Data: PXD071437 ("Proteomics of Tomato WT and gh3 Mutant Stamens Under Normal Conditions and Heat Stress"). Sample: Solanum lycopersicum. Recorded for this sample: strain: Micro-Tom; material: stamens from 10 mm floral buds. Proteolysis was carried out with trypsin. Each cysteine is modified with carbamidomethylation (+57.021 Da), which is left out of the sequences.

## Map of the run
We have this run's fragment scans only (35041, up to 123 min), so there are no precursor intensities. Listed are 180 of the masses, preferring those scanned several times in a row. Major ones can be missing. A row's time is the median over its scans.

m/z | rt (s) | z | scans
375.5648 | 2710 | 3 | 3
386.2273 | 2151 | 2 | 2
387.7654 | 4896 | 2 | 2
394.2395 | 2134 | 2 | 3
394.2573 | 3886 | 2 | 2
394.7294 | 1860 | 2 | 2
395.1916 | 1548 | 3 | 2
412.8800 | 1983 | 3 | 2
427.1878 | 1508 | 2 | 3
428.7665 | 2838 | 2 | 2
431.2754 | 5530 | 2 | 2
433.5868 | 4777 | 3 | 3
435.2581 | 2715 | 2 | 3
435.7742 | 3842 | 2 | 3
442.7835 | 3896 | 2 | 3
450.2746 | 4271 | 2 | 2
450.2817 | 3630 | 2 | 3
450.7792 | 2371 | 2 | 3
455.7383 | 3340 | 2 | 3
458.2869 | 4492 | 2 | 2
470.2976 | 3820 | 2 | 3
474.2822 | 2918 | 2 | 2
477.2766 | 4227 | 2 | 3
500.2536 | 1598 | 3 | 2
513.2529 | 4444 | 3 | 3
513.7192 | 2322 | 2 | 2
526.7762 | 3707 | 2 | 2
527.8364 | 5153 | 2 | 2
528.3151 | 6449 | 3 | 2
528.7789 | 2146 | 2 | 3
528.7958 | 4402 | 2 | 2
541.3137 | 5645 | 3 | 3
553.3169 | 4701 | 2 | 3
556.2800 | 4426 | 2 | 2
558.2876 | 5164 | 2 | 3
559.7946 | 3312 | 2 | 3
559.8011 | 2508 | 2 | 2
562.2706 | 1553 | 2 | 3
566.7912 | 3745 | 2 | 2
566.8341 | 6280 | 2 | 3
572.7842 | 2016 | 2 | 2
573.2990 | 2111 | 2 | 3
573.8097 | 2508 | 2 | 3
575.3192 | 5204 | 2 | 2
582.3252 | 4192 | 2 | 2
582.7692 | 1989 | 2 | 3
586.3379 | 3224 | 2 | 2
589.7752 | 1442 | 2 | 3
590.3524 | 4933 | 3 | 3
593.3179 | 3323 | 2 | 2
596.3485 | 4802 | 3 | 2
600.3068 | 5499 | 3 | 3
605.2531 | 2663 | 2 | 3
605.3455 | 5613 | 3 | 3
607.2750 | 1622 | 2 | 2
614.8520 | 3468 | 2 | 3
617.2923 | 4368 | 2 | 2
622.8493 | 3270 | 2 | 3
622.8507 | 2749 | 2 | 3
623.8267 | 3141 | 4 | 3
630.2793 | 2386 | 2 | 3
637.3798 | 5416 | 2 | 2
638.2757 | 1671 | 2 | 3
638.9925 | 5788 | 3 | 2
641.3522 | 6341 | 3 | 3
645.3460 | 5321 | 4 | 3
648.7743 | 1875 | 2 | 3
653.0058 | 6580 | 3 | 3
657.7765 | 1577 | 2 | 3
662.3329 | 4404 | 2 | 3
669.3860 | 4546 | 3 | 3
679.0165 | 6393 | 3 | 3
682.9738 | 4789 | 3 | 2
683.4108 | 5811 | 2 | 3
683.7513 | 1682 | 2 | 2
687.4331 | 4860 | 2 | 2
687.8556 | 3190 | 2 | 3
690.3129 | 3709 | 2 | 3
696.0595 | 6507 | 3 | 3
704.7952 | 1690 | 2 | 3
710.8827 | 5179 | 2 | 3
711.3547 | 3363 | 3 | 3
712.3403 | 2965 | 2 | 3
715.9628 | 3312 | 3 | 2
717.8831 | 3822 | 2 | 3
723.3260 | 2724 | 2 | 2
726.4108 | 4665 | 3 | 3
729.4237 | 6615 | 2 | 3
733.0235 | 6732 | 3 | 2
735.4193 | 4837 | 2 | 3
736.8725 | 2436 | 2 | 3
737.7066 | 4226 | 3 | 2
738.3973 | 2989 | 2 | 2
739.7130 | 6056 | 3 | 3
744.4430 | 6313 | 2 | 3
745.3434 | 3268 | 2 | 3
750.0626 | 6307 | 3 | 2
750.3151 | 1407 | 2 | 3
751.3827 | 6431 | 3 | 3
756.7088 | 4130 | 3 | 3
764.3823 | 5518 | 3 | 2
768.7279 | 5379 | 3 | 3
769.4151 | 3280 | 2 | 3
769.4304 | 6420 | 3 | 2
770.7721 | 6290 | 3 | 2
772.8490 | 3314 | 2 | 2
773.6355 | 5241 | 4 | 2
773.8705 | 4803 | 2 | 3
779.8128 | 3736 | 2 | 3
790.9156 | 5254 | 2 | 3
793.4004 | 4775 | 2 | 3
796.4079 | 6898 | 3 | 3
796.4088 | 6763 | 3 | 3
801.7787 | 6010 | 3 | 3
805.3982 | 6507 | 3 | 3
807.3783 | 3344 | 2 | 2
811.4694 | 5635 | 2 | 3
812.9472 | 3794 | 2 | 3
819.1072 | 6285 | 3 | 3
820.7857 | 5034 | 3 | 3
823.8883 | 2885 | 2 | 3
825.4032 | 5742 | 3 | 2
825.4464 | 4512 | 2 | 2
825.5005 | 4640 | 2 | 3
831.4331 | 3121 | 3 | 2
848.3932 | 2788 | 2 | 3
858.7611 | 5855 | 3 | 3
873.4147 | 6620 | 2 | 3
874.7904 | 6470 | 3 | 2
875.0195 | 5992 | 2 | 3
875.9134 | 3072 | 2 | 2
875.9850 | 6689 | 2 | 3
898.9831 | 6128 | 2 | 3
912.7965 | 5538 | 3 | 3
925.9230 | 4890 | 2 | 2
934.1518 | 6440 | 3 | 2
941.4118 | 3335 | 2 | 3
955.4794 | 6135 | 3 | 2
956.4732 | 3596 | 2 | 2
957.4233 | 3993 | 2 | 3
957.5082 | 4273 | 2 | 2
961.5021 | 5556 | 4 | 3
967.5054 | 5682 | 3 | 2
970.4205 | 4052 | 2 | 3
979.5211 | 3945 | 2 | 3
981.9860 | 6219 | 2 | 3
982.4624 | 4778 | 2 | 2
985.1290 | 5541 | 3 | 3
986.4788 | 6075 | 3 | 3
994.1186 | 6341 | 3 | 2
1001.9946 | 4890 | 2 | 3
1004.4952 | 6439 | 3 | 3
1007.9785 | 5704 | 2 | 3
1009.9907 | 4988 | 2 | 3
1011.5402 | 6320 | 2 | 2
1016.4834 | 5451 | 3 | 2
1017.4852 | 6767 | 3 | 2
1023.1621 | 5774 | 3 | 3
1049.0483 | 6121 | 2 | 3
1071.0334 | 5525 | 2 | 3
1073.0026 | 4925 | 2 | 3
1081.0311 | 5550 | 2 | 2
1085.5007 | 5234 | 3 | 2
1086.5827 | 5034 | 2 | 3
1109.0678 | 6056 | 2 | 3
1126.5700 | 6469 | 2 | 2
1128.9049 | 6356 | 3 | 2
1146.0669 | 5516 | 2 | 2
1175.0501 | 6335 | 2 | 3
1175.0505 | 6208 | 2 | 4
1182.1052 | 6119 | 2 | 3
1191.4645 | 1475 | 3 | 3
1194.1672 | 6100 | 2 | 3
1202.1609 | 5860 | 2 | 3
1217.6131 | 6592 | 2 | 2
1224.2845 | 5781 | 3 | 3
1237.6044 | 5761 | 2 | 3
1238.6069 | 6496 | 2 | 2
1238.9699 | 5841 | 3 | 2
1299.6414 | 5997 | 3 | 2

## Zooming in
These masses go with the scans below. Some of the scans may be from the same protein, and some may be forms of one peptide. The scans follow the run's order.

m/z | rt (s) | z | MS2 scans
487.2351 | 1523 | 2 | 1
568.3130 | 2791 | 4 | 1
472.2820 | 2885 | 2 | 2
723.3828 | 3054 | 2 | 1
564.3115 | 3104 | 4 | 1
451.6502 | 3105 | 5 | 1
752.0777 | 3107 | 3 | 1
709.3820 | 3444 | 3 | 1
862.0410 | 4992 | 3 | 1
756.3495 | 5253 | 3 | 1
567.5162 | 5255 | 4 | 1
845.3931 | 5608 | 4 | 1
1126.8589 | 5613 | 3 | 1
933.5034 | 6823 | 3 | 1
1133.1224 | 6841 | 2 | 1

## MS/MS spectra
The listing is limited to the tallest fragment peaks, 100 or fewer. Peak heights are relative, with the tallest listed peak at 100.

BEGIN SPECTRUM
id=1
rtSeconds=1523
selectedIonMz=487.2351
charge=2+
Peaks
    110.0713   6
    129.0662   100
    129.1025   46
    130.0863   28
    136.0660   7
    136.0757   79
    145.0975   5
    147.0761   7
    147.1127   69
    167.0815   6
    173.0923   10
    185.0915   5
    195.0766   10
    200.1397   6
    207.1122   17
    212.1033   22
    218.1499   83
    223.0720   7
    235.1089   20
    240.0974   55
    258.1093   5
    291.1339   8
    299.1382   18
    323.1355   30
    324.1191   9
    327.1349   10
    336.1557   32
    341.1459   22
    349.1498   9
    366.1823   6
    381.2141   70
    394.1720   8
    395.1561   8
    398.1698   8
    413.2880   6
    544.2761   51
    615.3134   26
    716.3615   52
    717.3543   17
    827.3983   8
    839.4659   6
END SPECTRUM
Explained peaks: 129.10 = y1-H2O; 130.09 = y1-NH3; 136.08 = immonium Y; 145.10 = int(TA-CO); 147.11 = y1; 173.09 = int(TA); 200.14 = y2-H2O; 207.11 = int(AY-CO); 218.15 = y2; 235.11 = int(AY); 240.10 = b2-H2O; 258.11 = b2; 299.14 = int(YY-CO); 327.13 = int(YY); 336.16 = int(TAY); 341.15 = b3-H2O; 381.21 = y3; 398.17 = int(AYY); 544.28 = y4; 615.31 = y5; 716.36 = y6; 827.40 = y7-NH3
First choice: EQTAYYAK [99%]
Protein: Peptidase M16 N-terminal domain-containing protein (A0A3Q7FAU0)

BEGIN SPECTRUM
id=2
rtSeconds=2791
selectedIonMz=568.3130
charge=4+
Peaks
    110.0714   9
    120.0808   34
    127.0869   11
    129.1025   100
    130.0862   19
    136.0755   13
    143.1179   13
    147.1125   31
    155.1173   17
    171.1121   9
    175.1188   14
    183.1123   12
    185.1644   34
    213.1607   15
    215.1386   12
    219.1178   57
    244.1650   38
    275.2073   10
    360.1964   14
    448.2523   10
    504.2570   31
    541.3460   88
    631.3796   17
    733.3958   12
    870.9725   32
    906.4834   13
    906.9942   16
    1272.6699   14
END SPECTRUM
Explained peaks: 110.07 = immonium H; 120.08 = immonium F; 129.10 = y1-H2O; 130.09 = y1-NH3; 147.11 = y1; 183.11 = b2-CH4SO; 219.12 = a2; 275.21 = y2; 360.20 = b3; 631.38 = y5; 870.97 = y15 2+; 906.48 = y16 2+; 1272.67 = y10
First choice: M[Oxidation]VIVASGPVKHEEFVEQVKK [90%]
Protein: Peptidase M16 N-terminal domain-containing protein (A0A3Q7FAU0)

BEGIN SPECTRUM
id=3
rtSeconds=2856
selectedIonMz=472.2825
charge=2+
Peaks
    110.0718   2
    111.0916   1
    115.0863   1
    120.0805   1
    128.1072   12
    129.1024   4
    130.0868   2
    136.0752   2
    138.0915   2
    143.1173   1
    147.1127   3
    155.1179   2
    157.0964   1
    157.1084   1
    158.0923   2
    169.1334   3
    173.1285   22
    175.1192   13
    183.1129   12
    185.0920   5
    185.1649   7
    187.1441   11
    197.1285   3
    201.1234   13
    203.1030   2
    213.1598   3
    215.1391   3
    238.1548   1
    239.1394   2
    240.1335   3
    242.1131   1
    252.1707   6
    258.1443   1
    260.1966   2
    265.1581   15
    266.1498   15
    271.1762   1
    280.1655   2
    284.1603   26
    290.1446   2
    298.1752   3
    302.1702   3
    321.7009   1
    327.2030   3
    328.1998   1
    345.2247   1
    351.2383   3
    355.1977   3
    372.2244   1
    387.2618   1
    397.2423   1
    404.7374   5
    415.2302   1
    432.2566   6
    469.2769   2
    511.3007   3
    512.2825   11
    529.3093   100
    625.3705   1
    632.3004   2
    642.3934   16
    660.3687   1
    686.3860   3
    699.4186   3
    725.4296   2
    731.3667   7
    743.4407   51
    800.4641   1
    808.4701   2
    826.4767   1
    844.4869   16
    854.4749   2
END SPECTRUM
Explained peaks: 157.10 = int(PS-CO); 157.11 = y1-H2O; 158.09 = y1-NH3; 173.13 = a2; 175.12 = y1; 183.11 = b2-H2O; 185.09 = int(PS); 187.14 = int(TL-CO); 197.13 = int(TL-H2O); 201.12 = b2; 203.10 = int(TT); 215.14 = int(TL); 240.13 = int(SGL-H2O); 242.11 = int(PSG); 258.14 = int(SGL); 265.16 = y5 2+; 271.18 = y2-NH3; 280.17 = int(LPS-H2O); 284.16 = b3-H2O; 298.18 = int(LPS); 302.17 = b3; 321.70 = y6 2+; 328.20 = y3-NH3; 345.22 = y3; 355.20 = int(LPSG); 372.22 = y7 2+; 397.24 = b4-H2O; 415.23 = y4-NH3; 432.26 = y4; 511.30 = y5-H2O; 512.28 = y5-NH3; 529.31 = y5; 625.37 = y6-NH3; 642.39 = y6; 725.43 = y7-H2O; 743.44 = y7; 826.48 = y8-H2O; 844.49 = y8
First choice: VTTLPSGLR [99%]
Protein: Peptidase M16 N-terminal domain-containing protein (A0A3Q7FAU0)

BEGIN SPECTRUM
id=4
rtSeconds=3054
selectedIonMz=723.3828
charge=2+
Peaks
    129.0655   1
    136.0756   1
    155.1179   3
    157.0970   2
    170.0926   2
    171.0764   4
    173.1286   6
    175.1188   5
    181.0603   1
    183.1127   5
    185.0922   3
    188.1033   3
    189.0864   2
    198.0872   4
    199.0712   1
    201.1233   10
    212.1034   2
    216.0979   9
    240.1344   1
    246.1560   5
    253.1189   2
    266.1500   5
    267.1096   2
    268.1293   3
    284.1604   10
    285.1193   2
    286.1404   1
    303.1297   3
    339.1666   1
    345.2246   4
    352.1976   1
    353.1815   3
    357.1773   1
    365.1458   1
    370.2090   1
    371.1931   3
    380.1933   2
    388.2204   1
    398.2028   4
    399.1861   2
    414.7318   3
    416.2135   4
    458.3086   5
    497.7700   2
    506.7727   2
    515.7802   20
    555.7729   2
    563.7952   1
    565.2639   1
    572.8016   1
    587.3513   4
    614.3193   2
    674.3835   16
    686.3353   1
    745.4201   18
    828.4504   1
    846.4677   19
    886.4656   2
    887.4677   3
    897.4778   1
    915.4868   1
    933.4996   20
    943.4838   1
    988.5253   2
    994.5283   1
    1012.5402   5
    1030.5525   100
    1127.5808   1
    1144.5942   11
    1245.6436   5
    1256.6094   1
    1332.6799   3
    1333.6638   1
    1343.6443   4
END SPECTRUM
Explained peaks: 157.10 = int(PS-CO); 171.08 = int(ST-H2O); 173.13 = a2; 175.12 = y1; 183.11 = b2-H2O; 185.09 = int(PS); 188.10 = int(TN-CO); 189.09 = int(ST); 198.09 = int(TN-H2O); 201.12 = b2; 212.10 = int(NP); 216.10 = int(TN); 246.16 = y2; 268.13 = int(PST-H2O); 284.16 = b3-H2O; 285.12 = int(STN-H2O); 286.14 = int(PST); 303.13 = int(STN); 345.22 = y3; 357.18 = int(PSTA); 388.22 = a4; 398.20 = b4-H2O; 399.19 = b4-NH3; 414.73 = y8-H2O 2+; 416.21 = b4; 458.31 = y4; 506.77 = y10-H2O 2+; 515.78 = y10 2+; 563.80 = y11-H2O 2+; 572.80 = y11 2+; 587.35 = y5; 614.32 = y12-H2O 2+; 674.38 = y6; 745.42 = y7; 828.45 = y8-H2O; 846.47 = y8; 915.49 = y9-H2O; 933.50 = y9; 1012.54 = y10-H2O; 1030.55 = y10; 1144.59 = y11; 1245.64 = y12; 1332.68 = y13
First choice: LSTNPSTASELVAR [99%]
Protein: Peptidase M16 N-terminal domain-containing protein (A0A3Q7FAU0)

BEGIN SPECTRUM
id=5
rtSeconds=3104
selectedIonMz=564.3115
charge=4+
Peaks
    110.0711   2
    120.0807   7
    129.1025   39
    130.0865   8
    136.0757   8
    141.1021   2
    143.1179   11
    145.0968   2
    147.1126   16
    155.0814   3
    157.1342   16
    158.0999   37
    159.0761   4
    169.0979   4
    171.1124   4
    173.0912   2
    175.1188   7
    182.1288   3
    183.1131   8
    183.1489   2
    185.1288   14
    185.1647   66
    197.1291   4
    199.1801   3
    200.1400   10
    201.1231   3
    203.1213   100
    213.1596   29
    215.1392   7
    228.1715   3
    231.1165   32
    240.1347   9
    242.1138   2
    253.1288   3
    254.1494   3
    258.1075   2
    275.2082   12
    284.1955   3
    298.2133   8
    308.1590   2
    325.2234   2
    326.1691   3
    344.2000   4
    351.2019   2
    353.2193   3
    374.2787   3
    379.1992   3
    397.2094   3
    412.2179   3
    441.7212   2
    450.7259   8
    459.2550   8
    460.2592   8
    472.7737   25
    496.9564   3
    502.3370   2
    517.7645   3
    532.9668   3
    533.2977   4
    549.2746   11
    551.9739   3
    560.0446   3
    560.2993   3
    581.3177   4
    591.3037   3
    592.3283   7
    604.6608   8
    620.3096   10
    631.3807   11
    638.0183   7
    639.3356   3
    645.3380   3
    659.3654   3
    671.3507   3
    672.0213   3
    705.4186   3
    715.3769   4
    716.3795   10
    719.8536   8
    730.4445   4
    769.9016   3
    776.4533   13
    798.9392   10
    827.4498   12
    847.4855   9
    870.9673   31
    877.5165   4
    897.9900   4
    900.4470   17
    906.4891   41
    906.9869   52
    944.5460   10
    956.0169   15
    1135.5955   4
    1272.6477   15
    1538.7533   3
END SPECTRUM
Compared with scan 2, this peptide measures about 16.01 Da lighter. The peaks in common include that scan's y1, y2, y5, y10, y15 2+ and y16 2+. Shifted by that mass: that scan's b3 to 344.20.
Explained peaks: 110.07 = immonium H; 120.08 = immonium F; 129.10 = y1-H2O; 130.09 = y1-NH3; 147.11 = y1; 203.12 = a2; 231.12 = b2; 242.11 = int(SGP); 254.15 = int(GPV); 275.21 = y2; 284.20 = int(IVA); 325.22 = int(PVK); 344.20 = b3; 374.28 = y3; 379.20 = y9 3+; 502.34 = y4; 532.97 = y13 3+; 533.30 = y13 3+ isotope; 551.97 = y14 3+; 604.66 = y16 3+; 631.38 = y5; 730.44 = y6; 798.94 = y13 2+; 827.45 = y14 2+; 870.97 = y15 2+; 877.52 = y7; 906.49 = y16 2+; 906.99 = y16 2+ isotope; 956.02 = y17 2+; 1135.60 = y9; 1272.65 = y10
First choice: MVIVASGPVKHEEFVEQVKK [99%]
Protein: Peptidase M16 N-terminal domain-containing protein (A0A3Q7FAU0)

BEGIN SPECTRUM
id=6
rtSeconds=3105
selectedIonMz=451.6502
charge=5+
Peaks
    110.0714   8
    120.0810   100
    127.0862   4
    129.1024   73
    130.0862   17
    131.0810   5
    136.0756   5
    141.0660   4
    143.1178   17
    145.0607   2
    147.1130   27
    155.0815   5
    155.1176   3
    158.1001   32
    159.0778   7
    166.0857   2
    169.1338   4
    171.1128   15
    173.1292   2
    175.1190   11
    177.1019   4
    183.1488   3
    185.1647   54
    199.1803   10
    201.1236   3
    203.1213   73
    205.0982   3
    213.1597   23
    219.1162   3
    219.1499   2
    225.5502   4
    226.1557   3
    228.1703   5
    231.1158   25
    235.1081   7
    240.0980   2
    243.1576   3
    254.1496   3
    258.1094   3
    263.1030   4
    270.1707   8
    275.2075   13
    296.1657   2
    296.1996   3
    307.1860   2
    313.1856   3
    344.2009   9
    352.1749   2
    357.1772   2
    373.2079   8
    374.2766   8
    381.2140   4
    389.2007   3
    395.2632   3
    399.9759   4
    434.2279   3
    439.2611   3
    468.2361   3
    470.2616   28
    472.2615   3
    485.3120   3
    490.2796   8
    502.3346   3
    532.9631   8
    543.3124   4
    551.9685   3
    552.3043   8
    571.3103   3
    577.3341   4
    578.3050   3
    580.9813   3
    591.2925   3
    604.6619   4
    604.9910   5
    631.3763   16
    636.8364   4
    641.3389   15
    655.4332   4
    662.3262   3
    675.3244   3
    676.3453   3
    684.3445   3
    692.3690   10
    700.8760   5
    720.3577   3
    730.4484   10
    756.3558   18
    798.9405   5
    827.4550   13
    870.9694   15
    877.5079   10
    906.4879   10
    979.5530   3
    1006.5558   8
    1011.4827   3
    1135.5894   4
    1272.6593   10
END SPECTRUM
The same neutral mass as scan 5, at another charge and at about the same time. Shared peaks include scan 5's y10, y13 2+, y13 3+, y14 2+, y14 3+, y15 2+, y16 2+ and y16 3+.
Explained peaks: 110.07 = immonium H; 120.08 = immonium F; 127.09 = int(GP-CO); 129.10 = y1-H2O; 130.09 = y1-NH3; 131.08 = int(AS-CO); 141.07 = int(AS-H2O); 143.12 = int(VA-CO); 145.06 = int(SG); 147.11 = y1; 155.08 = int(GP); 159.08 = int(AS); 171.11 = int(VA); 185.16 = int(VI-CO); 203.12 = a2; 213.16 = int(VI); 228.17 = int(VK); 231.12 = b2; 240.10 = int(EQ-H2O); 243.16 = y4-NH3 2+; 254.15 = int(GPV); 258.11 = int(EQ); 275.21 = y2; 307.19 = y5-H2O 2+; 344.20 = b3; 357.18 = int(VEQ); 374.28 = y3; 439.26 = y7 2+; 485.31 = y4-NH3; 502.33 = y4; 532.96 = y13 3+; 551.97 = y14 3+; 580.98 = y15 3+; 604.66 = y16 3+; 604.99 = y16 3+ isotope; 631.38 = y5; 636.84 = y10 2+; 692.37 = y11-NH3 2+; 700.88 = y11 2+; 730.45 = y6; 798.94 = y13 2+; 827.46 = y14 2+; 870.97 = y15 2+; 877.51 = y7; 906.49 = y16 2+; 1006.56 = y8; 1135.59 = y9; 1272.66 = y10
First choice: MVIVASGPVKHEEFVEQVKK [99%]
Protein: Peptidase M16 N-terminal domain-containing protein (A0A3Q7FAU0)

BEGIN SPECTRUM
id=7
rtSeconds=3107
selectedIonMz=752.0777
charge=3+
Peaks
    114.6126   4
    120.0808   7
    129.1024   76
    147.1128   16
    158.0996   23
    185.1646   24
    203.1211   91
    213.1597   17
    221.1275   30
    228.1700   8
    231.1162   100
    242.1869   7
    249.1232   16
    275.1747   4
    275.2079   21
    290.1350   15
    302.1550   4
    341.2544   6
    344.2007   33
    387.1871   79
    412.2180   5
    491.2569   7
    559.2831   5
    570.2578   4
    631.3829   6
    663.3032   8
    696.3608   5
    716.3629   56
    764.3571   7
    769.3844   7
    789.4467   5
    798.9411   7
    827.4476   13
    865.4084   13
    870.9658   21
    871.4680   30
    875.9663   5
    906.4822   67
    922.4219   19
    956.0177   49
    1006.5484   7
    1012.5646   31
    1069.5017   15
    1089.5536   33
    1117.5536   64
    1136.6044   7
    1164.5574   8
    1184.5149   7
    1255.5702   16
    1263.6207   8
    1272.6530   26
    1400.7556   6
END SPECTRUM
Same neutral mass as scan 6, in a different charge state and at about the same time. The peaks in common include scan 6's y2, y5, y8, y10, y13 2+, y14 2+, y15 2+ and y16 2+.
Explained peaks: 120.08 = immonium F; 129.10 = y1-H2O; 147.11 = y1; 185.16 = int(VI-CO); 203.12 = a2; 213.16 = int(VI); 228.17 = int(VK); 231.12 = b2; 275.21 = y2; 344.20 = b3; 631.38 = y5; 798.94 = y13 2+; 827.45 = y14 2+; 870.97 = y15 2+; 871.47 = y15 2+ isotope; 906.48 = y16 2+; 956.02 = y17 2+; 1006.55 = y8; 1012.56 = y18 2+; 1272.65 = y10; 1400.76 = y11
First choice: MVIVASGPVKHEEFVEQVKK [99%]
Protein: Peptidase M16 N-terminal domain-containing protein (A0A3Q7FAU0)

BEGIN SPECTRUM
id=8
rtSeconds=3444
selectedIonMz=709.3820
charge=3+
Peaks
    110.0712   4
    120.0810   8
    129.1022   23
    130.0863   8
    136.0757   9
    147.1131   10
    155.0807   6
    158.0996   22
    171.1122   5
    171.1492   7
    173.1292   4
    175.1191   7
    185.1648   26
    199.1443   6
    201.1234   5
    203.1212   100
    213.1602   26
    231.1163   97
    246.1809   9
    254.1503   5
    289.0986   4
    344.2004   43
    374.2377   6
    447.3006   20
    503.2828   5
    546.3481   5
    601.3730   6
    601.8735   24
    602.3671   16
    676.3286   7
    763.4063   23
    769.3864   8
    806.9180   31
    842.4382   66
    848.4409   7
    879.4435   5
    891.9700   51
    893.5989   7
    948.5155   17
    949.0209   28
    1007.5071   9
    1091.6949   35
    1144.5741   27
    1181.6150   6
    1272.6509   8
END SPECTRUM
Relative to scan 7, the neutral mass is about 128.09 Da lighter. The peaks in common include scan 7's b2, b3 and y1. Shifted by that mass, divided by the ion's charge: that scan's y5 to 503.28 (y4 here), y10 to 1144.57 (y9 here), y11 to 1272.65 (y10 here), y14 2+ to 763.41 (y13 2+ here), y15 2+ to 806.92 (y14 2+ here).
Explained peaks: 110.07 = immonium H; 120.08 = immonium F; 129.10 = y1-H2O; 130.09 = y1-NH3; 147.11 = y1; 155.08 = int(GP); 171.11 = int(VA); 185.16 = int(VI-CO); 203.12 = a2; 213.16 = int(VI); 231.12 = b2; 246.18 = y2; 254.15 = int(GPV); 344.20 = b3; 374.24 = y3; 503.28 = y4; 763.41 = y13 2+; 806.92 = y14 2+; 842.44 = y15 2+; 891.97 = y16 2+; 948.52 = y17 2+; 949.02 = y17 2+ isotope; 1007.51 = y8; 1144.57 = y9; 1272.65 = y10
First choice: MVIVASGPVKHEEFVEQVK [99%]
Protein: Peptidase M16 N-terminal domain-containing protein (A0A3Q7FAU0)

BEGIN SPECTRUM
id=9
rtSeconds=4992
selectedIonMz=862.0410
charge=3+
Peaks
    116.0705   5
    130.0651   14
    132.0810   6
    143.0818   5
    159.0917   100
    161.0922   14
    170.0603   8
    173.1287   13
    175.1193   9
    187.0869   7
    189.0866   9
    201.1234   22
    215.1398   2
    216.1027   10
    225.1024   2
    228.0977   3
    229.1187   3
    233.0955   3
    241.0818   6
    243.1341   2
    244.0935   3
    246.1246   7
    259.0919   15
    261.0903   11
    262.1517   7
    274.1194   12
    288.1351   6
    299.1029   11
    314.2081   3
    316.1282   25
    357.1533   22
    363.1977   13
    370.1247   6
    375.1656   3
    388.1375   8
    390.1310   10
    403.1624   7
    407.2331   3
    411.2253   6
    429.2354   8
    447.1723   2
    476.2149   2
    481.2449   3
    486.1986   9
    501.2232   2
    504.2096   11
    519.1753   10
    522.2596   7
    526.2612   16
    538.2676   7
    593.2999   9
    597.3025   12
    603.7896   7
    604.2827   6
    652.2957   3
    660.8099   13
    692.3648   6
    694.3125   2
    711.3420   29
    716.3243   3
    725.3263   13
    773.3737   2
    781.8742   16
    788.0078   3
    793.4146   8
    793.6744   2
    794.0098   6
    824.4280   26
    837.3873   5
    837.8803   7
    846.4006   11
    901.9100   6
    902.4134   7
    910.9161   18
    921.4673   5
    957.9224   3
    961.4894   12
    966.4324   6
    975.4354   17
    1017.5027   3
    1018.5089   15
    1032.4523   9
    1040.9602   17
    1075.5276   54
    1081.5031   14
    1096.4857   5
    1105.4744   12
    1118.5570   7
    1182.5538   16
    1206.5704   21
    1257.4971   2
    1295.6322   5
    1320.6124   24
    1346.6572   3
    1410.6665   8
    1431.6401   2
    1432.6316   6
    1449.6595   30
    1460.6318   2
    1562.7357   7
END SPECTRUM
Explained peaks: 159.09 = immonium W; 161.09 = a2; 175.12 = y1; 189.09 = b2; 215.14 = int(EI-CO); 233.10 = int(EM-CO); 241.08 = int(EE-H2O); 243.13 = int(EI); 244.09 = int(EN); 246.12 = int(SW-CO); 259.09 = int(EE); 261.09 = int(EM); 262.15 = y2; 274.12 = int(SW); 288.14 = int(WE-CO); 316.13 = int(WE); 357.15 = b3-H2O; 363.20 = y3; 370.12 = int(EEE-H2O); 375.17 = b3; 388.14 = int(EEE); 390.13 = int(EME); 403.16 = int(SWE); 447.17 = int(WEM); 476.21 = a4; 481.24 = y8 2+; 486.20 = b4-H2O; 501.22 = int(EEEI); 504.21 = b4; 519.18 = int(EMEE); 526.26 = y4; 538.27 = y10 2+; 597.30 = y5; 603.79 = y11 2+; 652.30 = y12-NH3 2+; 660.81 = y12 2+; 694.31 = y6-NH3; 711.34 = y6; 716.32 = y13-H2O 2+; 725.33 = y13 2+; 781.87 = y14 2+; 824.43 = y7; 837.39 = y15-H2O 2+; 837.88 = y15-NH3 2+; 846.40 = y15 2+; 901.91 = y16-H2O 2+; 902.41 = y16-NH3 2+; 910.92 = y16 2+; 961.49 = y8; 966.43 = y17-H2O 2+; 975.44 = y17 2+; 1018.51 = y9; 1032.45 = y18-NH3 2+; 1040.96 = y18 2+; 1075.53 = y10; 1096.49 = y19-H2O 2+; 1105.47 = y19 2+; 1206.57 = y11; 1320.61 = y12; 1431.64 = y13-H2O; 1432.63 = y13-NH3; 1449.66 = y13; 1562.74 = y14
First choice: TSWEMEEEIENMGGHLNAYTSR [99%]
Protein: Peptidase M16 N-terminal domain-containing protein (A0A3Q7FAU0)

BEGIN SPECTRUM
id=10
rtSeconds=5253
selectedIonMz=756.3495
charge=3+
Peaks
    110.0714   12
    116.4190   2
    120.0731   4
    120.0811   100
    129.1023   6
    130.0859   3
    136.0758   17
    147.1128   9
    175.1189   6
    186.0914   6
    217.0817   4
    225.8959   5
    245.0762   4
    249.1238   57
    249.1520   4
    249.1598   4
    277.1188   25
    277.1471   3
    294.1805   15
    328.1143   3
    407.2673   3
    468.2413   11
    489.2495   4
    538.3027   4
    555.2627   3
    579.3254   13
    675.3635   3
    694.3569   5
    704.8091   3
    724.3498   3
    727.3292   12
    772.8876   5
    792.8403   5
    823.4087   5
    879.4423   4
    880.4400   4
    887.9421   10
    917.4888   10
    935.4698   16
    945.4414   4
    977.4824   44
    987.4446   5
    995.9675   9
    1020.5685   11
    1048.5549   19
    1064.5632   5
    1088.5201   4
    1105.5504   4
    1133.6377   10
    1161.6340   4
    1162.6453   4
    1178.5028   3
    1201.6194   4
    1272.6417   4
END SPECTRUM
Explained peaks: 110.07 = immonium H; 120.08 = immonium F; 129.10 = y1-H2O; 130.09 = y1-NH3; 147.11 = y1; 217.08 = int(TD); 245.08 = int(DE); 249.12 = a2; 277.12 = b2; 294.18 = y2; 407.27 = y3; 538.30 = y4; 675.36 = y5; 772.89 = y13 2+; 823.41 = y14 2+; 887.94 = y15 2+; 917.49 = y7; 945.44 = y16 2+; 987.44 = b17 2+; 995.97 = y17 2+; 1064.56 = y8; 1201.62 = y9; 1272.64 = y10
First choice: FETDETNGTAHFLEHMIFK [99%]
Protein: Peptidase M16 N-terminal domain-containing protein (A0A3Q7FAU0)

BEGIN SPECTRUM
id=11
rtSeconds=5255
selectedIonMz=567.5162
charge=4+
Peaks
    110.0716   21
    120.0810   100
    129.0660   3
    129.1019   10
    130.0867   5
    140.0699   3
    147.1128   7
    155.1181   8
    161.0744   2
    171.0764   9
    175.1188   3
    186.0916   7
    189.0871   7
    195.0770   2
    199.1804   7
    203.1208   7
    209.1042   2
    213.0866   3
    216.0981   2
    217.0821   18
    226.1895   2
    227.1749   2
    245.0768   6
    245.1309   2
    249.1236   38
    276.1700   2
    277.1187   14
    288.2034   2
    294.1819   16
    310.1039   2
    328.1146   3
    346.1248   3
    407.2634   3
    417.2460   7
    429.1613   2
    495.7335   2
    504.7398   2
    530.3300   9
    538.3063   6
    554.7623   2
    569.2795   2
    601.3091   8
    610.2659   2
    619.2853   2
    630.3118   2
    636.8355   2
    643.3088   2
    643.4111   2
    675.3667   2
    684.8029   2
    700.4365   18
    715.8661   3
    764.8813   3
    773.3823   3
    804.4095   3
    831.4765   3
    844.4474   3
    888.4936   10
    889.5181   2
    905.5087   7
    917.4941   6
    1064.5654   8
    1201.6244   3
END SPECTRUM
The same neutral mass as scan 10, in a different charge state and at about the same time. The peaks in common include that scan's y1, y2, y3, y4, y5, y7, y8 and y9.
Explained peaks: 110.07 = immonium H; 120.08 = immonium F; 129.10 = y1-H2O; 130.09 = y1-NH3; 147.11 = y1; 189.09 = int(TD-CO); 209.10 = int(AH); 216.10 = int(TN); 217.08 = int(TD); 245.08 = int(DE); 245.13 = int(MI); 249.12 = a2; 276.17 = y2-H2O; 277.12 = b2; 294.18 = y2; 328.11 = int(ETD-H2O); 346.12 = int(ETD); 407.26 = y3; 538.31 = y4; 601.31 = y9 2+; 636.84 = y10 2+; 675.37 = y5; 715.87 = y12 2+; 804.41 = y6; 917.49 = y7; 1064.57 = y8; 1201.62 = y9
First choice: FETDETNGTAHFLEHMIFK [99%]
Protein: Peptidase M16 N-terminal domain-containing protein (A0A3Q7FAU0)

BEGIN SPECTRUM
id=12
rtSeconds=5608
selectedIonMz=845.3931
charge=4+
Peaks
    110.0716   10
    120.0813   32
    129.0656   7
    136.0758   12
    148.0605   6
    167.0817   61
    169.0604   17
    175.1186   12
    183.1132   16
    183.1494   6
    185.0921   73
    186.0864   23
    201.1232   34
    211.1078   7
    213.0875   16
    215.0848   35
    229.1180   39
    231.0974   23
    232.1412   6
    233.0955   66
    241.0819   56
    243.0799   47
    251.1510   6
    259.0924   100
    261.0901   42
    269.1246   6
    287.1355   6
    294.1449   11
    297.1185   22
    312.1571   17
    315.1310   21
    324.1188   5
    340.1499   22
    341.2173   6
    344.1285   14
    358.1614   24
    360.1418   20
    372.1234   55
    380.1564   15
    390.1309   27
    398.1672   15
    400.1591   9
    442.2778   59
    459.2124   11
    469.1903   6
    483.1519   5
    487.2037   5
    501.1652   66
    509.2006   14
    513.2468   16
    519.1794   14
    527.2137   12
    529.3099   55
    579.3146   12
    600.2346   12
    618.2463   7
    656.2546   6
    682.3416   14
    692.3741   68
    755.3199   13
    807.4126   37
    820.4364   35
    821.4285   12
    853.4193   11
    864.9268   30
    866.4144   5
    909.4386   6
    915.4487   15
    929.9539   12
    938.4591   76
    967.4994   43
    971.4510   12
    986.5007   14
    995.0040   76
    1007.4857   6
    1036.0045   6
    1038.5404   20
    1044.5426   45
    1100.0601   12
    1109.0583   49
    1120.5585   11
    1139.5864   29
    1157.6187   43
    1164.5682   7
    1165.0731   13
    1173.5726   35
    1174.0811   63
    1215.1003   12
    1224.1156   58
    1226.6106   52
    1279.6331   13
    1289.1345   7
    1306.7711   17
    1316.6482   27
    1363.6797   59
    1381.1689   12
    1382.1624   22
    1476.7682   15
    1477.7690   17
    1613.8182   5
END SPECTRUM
Explained peaks: 110.07 = immonium H; 120.08 = immonium F; 136.08 = immonium Y; 167.08 = int(SP-H2O); 175.12 = y1; 185.09 = int(SP); 186.09 = int(GQ); 201.12 = int(EV-CO); 211.11 = int(EV-H2O); 213.09 = int(TE-H2O); 229.12 = int(EV); 231.10 = int(TE); 232.14 = y2; 233.10 = a2; 241.08 = int(EE-H2O); 243.08 = b2-H2O; 251.15 = int(HL); 259.09 = int(EE); 261.09 = b2; 269.12 = int(GQT-H2O); 287.14 = int(GQT); 297.12 = int(EGQ-H2O); 315.13 = int(EGQ); 340.15 = int(EEV-H2O); 358.16 = int(EEV); 360.14 = int(TEE); 372.12 = b3-H2O; 390.13 = b3; 400.16 = int(FDH); 442.28 = y4; 459.21 = int(TEEV); 487.20 = int(EEVE); 501.17 = b4-H2O; 513.25 = int(IFDH); 519.18 = b4; 529.31 = y5; 600.23 = b5-H2O; 618.25 = b5; 682.34 = y12 2+; 692.37 = y6; 807.41 = y14 2+; 820.44 = y7; 864.93 = y15 2+; 929.95 = y16-NH3 2+; 938.46 = y16 2+; 967.50 = y8; 986.50 = y17-NH3 2+; 995.00 = y17 2+; 1038.54 = y9; 1044.54 = y18 2+; 1100.06 = y19-H2O 2+; 1109.06 = y19 2+; 1139.59 = y10; 1164.57 = y20-H2O 2+; 1165.07 = y20-NH3 2+; 1173.57 = y20 2+; 1174.08 = y20 2+ isotope; 1215.10 = y21-H2O 2+; 1224.12 = y21 2+; 1226.61 = y11; 1279.63 = y22-NH3 2+; 1316.65 = y23 2+; 1363.68 = y12; 1381.17 = y24 2+; 1476.77 = y13; 1477.77 = y13 isotope; 1613.82 = y14
First choice: EMEEVEGQTEEVIFDHLHSTAFQYSPLGR [99%]
Protein: Peptidase M16 N-terminal domain-containing protein (A0A3Q7FAU0)

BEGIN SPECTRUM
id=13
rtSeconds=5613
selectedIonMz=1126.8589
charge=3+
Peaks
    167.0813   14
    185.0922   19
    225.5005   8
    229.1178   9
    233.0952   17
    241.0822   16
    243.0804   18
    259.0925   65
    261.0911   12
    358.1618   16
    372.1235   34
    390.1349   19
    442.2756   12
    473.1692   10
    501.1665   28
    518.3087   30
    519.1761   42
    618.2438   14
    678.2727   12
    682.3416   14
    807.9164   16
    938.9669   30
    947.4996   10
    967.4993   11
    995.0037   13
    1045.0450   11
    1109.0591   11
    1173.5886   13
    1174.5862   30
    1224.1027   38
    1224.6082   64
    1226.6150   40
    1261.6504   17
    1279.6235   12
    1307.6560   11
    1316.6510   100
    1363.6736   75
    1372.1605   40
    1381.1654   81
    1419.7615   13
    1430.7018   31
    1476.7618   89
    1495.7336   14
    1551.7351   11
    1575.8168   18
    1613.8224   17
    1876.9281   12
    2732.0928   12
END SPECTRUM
The same neutral mass as scan 12, at another charge and at about the same time. The peaks in common include scan 12's y13, y14, y17 2+, y19 2+, y20 2+, y21 2+, y23 2+ and y24 2+.
Explained peaks: 167.08 = int(SP-H2O); 185.09 = int(SP); 229.12 = int(EV); 233.10 = a2; 241.08 = int(EE-H2O); 243.08 = b2-H2O; 259.09 = int(EE); 261.09 = b2; 358.16 = int(EEV); 372.12 = b3-H2O; 390.13 = b3; 442.28 = y4; 501.17 = b4-H2O; 519.18 = b4; 618.24 = b5; 682.34 = y12 2+; 967.50 = y8; 995.00 = y17 2+; 1109.06 = y19 2+; 1173.59 = y20 2+; 1224.10 = y21 2+; 1224.61 = y21 2+ isotope; 1226.62 = y11; 1279.62 = y22-NH3 2+; 1316.65 = y23 2+; 1363.67 = y12; 1372.16 = y24-H2O 2+; 1381.17 = y24 2+; 1430.70 = y25 2+; 1476.76 = y13; 1613.82 = y14
First choice: EMEEVEGQTEEVIFDHLHSTAFQYSPLGR [99%]
Protein: Peptidase M16 N-terminal domain-containing protein (A0A3Q7FAU0)

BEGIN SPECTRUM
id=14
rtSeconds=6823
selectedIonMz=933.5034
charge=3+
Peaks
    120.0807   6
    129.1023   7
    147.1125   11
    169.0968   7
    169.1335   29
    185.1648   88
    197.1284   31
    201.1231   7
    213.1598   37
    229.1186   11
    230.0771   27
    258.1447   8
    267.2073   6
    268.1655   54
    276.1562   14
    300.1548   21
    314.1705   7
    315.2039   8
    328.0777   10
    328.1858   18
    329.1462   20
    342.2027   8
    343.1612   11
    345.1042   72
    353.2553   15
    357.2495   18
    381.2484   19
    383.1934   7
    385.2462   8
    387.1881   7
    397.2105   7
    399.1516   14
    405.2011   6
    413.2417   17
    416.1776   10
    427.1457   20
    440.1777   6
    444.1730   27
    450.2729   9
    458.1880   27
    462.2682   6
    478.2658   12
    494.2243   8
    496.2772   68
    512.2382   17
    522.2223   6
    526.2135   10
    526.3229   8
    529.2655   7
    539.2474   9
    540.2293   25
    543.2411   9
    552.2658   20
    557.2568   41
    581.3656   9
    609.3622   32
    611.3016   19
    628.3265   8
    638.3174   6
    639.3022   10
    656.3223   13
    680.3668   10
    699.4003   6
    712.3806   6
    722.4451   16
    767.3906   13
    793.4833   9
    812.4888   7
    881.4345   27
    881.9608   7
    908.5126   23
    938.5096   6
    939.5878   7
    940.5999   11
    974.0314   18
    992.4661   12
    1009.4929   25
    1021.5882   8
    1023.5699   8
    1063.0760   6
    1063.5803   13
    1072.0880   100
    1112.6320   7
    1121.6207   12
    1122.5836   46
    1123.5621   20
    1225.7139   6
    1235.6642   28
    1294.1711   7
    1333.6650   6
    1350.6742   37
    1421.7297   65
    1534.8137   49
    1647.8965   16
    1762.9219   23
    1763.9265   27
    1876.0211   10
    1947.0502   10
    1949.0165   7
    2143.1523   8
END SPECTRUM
Explained peaks: 120.08 = immonium F; 129.10 = y1-H2O; 147.11 = y1; 169.13 = int(VP-CO); 185.16 = a2; 197.13 = int(VP); 201.12 = int(LD-CO); 213.16 = b2; 229.12 = int(LD); 230.08 = int(DN); 258.14 = y2-H2O; 268.17 = int(PVA); 276.16 = y2; 300.15 = int(ALD); 328.19 = b3; 329.15 = int(NDV); 342.20 = int(LDI); 343.16 = int(LDN); 345.10 = int(DND); 381.25 = int(PVAL); 387.19 = y3-H2O; 405.20 = y3; 413.24 = int(ALDI); 444.17 = int(DNDV); 458.19 = int(LDND); 496.28 = int(PVALD); 529.27 = a5; 539.25 = b5-H2O; 540.23 = b5-NH3; 552.27 = y4; 557.26 = b5; 609.36 = int(PVALDI); 628.33 = a6; 638.32 = b6-H2O; 639.30 = b6-NH3; 656.32 = b6; 680.37 = y5; 767.39 = y6; 881.43 = y7; 881.96 = y15 2+; 938.51 = y16 2+; 974.03 = y17 2+; 992.47 = y8-NH3; 1009.49 = y8; 1023.57 = y18 2+; 1063.08 = y19-H2O 2+; 1063.58 = y19-NH3 2+; 1072.09 = y19 2+; 1112.63 = y20-H2O 2+; 1121.62 = y20 2+; 1122.58 = y9; 1235.66 = y10; 1333.67 = y11-NH3; 1350.67 = y11; 1421.73 = y12; 1534.81 = y13; 1647.90 = y14; 1762.92 = y15; 1763.93 = y15 isotope; 1876.02 = y16; 1947.05 = y17; 2143.15 = y19
First choice: VLDNDVPVALDILADILQNSKFEEK [99%]
Protein: Peptidase M16 N-terminal domain-containing protein (A0A3Q7FAU0)

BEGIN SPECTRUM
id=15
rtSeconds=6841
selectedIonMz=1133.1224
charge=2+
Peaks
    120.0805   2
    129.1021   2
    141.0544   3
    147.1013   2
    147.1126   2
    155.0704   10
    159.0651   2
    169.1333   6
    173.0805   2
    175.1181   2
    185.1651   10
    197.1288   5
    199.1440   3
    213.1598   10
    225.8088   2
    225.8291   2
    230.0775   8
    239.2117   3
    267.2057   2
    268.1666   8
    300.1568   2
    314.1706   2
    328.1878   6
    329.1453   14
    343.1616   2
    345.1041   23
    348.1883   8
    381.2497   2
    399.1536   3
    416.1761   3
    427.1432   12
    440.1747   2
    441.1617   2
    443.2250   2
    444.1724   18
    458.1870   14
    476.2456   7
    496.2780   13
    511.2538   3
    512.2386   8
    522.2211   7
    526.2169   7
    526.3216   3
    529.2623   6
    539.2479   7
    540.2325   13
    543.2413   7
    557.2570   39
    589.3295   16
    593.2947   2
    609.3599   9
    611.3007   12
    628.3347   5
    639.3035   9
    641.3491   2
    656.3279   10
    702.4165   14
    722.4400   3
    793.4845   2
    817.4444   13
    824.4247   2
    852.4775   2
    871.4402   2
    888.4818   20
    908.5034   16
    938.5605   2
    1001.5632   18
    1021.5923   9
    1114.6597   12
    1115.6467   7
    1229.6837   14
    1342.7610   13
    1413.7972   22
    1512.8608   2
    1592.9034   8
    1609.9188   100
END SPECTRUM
Relative to scan 14, this peptide measures about 533.26 Da lighter. The peaks in common include that scan's b2, b3, b5, b6 and y1. Moved by the same mass: that scan's y8 to 476.25 (y4 here), y9 to 589.33 (y5 here), y10 to 702.42 (y6 here), y12 to 888.48 (y8 here), y13 to 1001.56 (y9 here).
Explained peaks: 129.10 = y1-H2O; 147.11 = y1; 169.13 = int(VP-CO); 185.17 = a2; 197.13 = int(VP); 213.16 = b2; 230.08 = int(DN); 268.17 = int(PVA); 300.16 = int(ALD); 328.19 = b3; 329.15 = int(NDV); 343.16 = int(LDN); 345.10 = int(DND); 348.19 = y3; 381.25 = int(PVAL); 443.23 = int(LQNS); 444.17 = int(DNDV); 458.19 = int(LDND); 476.25 = y4; 496.28 = int(PVALD); 529.26 = a5; 539.25 = b5-H2O; 540.23 = b5-NH3; 557.26 = b5; 589.33 = y5; 609.36 = int(PVALDI); 628.33 = a6; 639.30 = b6-NH3; 656.33 = b6; 702.42 = y6; 817.44 = y7; 888.48 = y8; 1001.56 = y9; 1114.66 = y10; 1229.68 = y11; 1342.76 = y12; 1413.80 = y13; 1512.86 = y14; 1592.90 = y15-NH3; 1609.92 = y15
First choice: VLDNDVPVALDILADILQNSK [99%]
Protein: Peptidase M16 N-terminal domain-containing protein (A0A3Q7FAU0)

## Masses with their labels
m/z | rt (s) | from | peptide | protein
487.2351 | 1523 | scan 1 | EQTAYYAK | Peptidase M16 N-terminal domain-containing protein (A0A3Q7FAU0)
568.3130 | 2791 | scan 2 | M[Oxidation]VIVASGPVKHEEFVEQVKK | Peptidase M16 N-terminal domain-containing protein (A0A3Q7FAU0)
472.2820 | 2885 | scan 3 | VTTLPSGLR | Peptidase M16 N-terminal domain-containing protein (A0A3Q7FAU0)
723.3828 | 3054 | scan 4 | LSTNPSTASELVAR | Peptidase M16 N-terminal domain-containing protein (A0A3Q7FAU0)
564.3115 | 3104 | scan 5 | MVIVASGPVKHEEFVEQVKK | Peptidase M16 N-terminal domain-containing protein (A0A3Q7FAU0)
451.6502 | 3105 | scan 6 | MVIVASGPVKHEEFVEQVKK | Peptidase M16 N-terminal domain-containing protein (A0A3Q7FAU0)
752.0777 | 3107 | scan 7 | MVIVASGPVKHEEFVEQVKK | Peptidase M16 N-terminal domain-containing protein (A0A3Q7FAU0)
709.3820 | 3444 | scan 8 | MVIVASGPVKHEEFVEQVK | Peptidase M16 N-terminal domain-containing protein (A0A3Q7FAU0)
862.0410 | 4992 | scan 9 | TSWEMEEEIENMGGHLNAYTSR | Peptidase M16 N-terminal domain-containing protein (A0A3Q7FAU0)
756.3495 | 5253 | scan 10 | FETDETNGTAHFLEHMIFK | Peptidase M16 N-terminal domain-containing protein (A0A3Q7FAU0)
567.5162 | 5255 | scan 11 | FETDETNGTAHFLEHMIFK | Peptidase M16 N-terminal domain-containing protein (A0A3Q7FAU0)
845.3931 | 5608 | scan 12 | EMEEVEGQTEEVIFDHLHSTAFQYSPLGR | Peptidase M16 N-terminal domain-containing protein (A0A3Q7FAU0)
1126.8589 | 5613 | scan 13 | EMEEVEGQTEEVIFDHLHSTAFQYSPLGR | Peptidase M16 N-terminal domain-containing protein (A0A3Q7FAU0)
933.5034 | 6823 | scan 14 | VLDNDVPVALDILADILQNSKFEEK | Peptidase M16 N-terminal domain-containing protein (A0A3Q7FAU0)
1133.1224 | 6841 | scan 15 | VLDNDVPVALDILADILQNSK | Peptidase M16 N-terminal domain-containing protein (A0A3Q7FAU0)

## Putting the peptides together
- Scans 1, 2, 3, 4, 5, 6, 7, 8, 9, 10, 11, 12, 13, 14 and 15: 10 peptides of Peptidase M16 N-terminal domain-containing protein (A0A3Q7FAU0). These scans cover residues 97-105, 129-147, 153-207, 219-247, 277-296 and 301-314 of its 393 residues.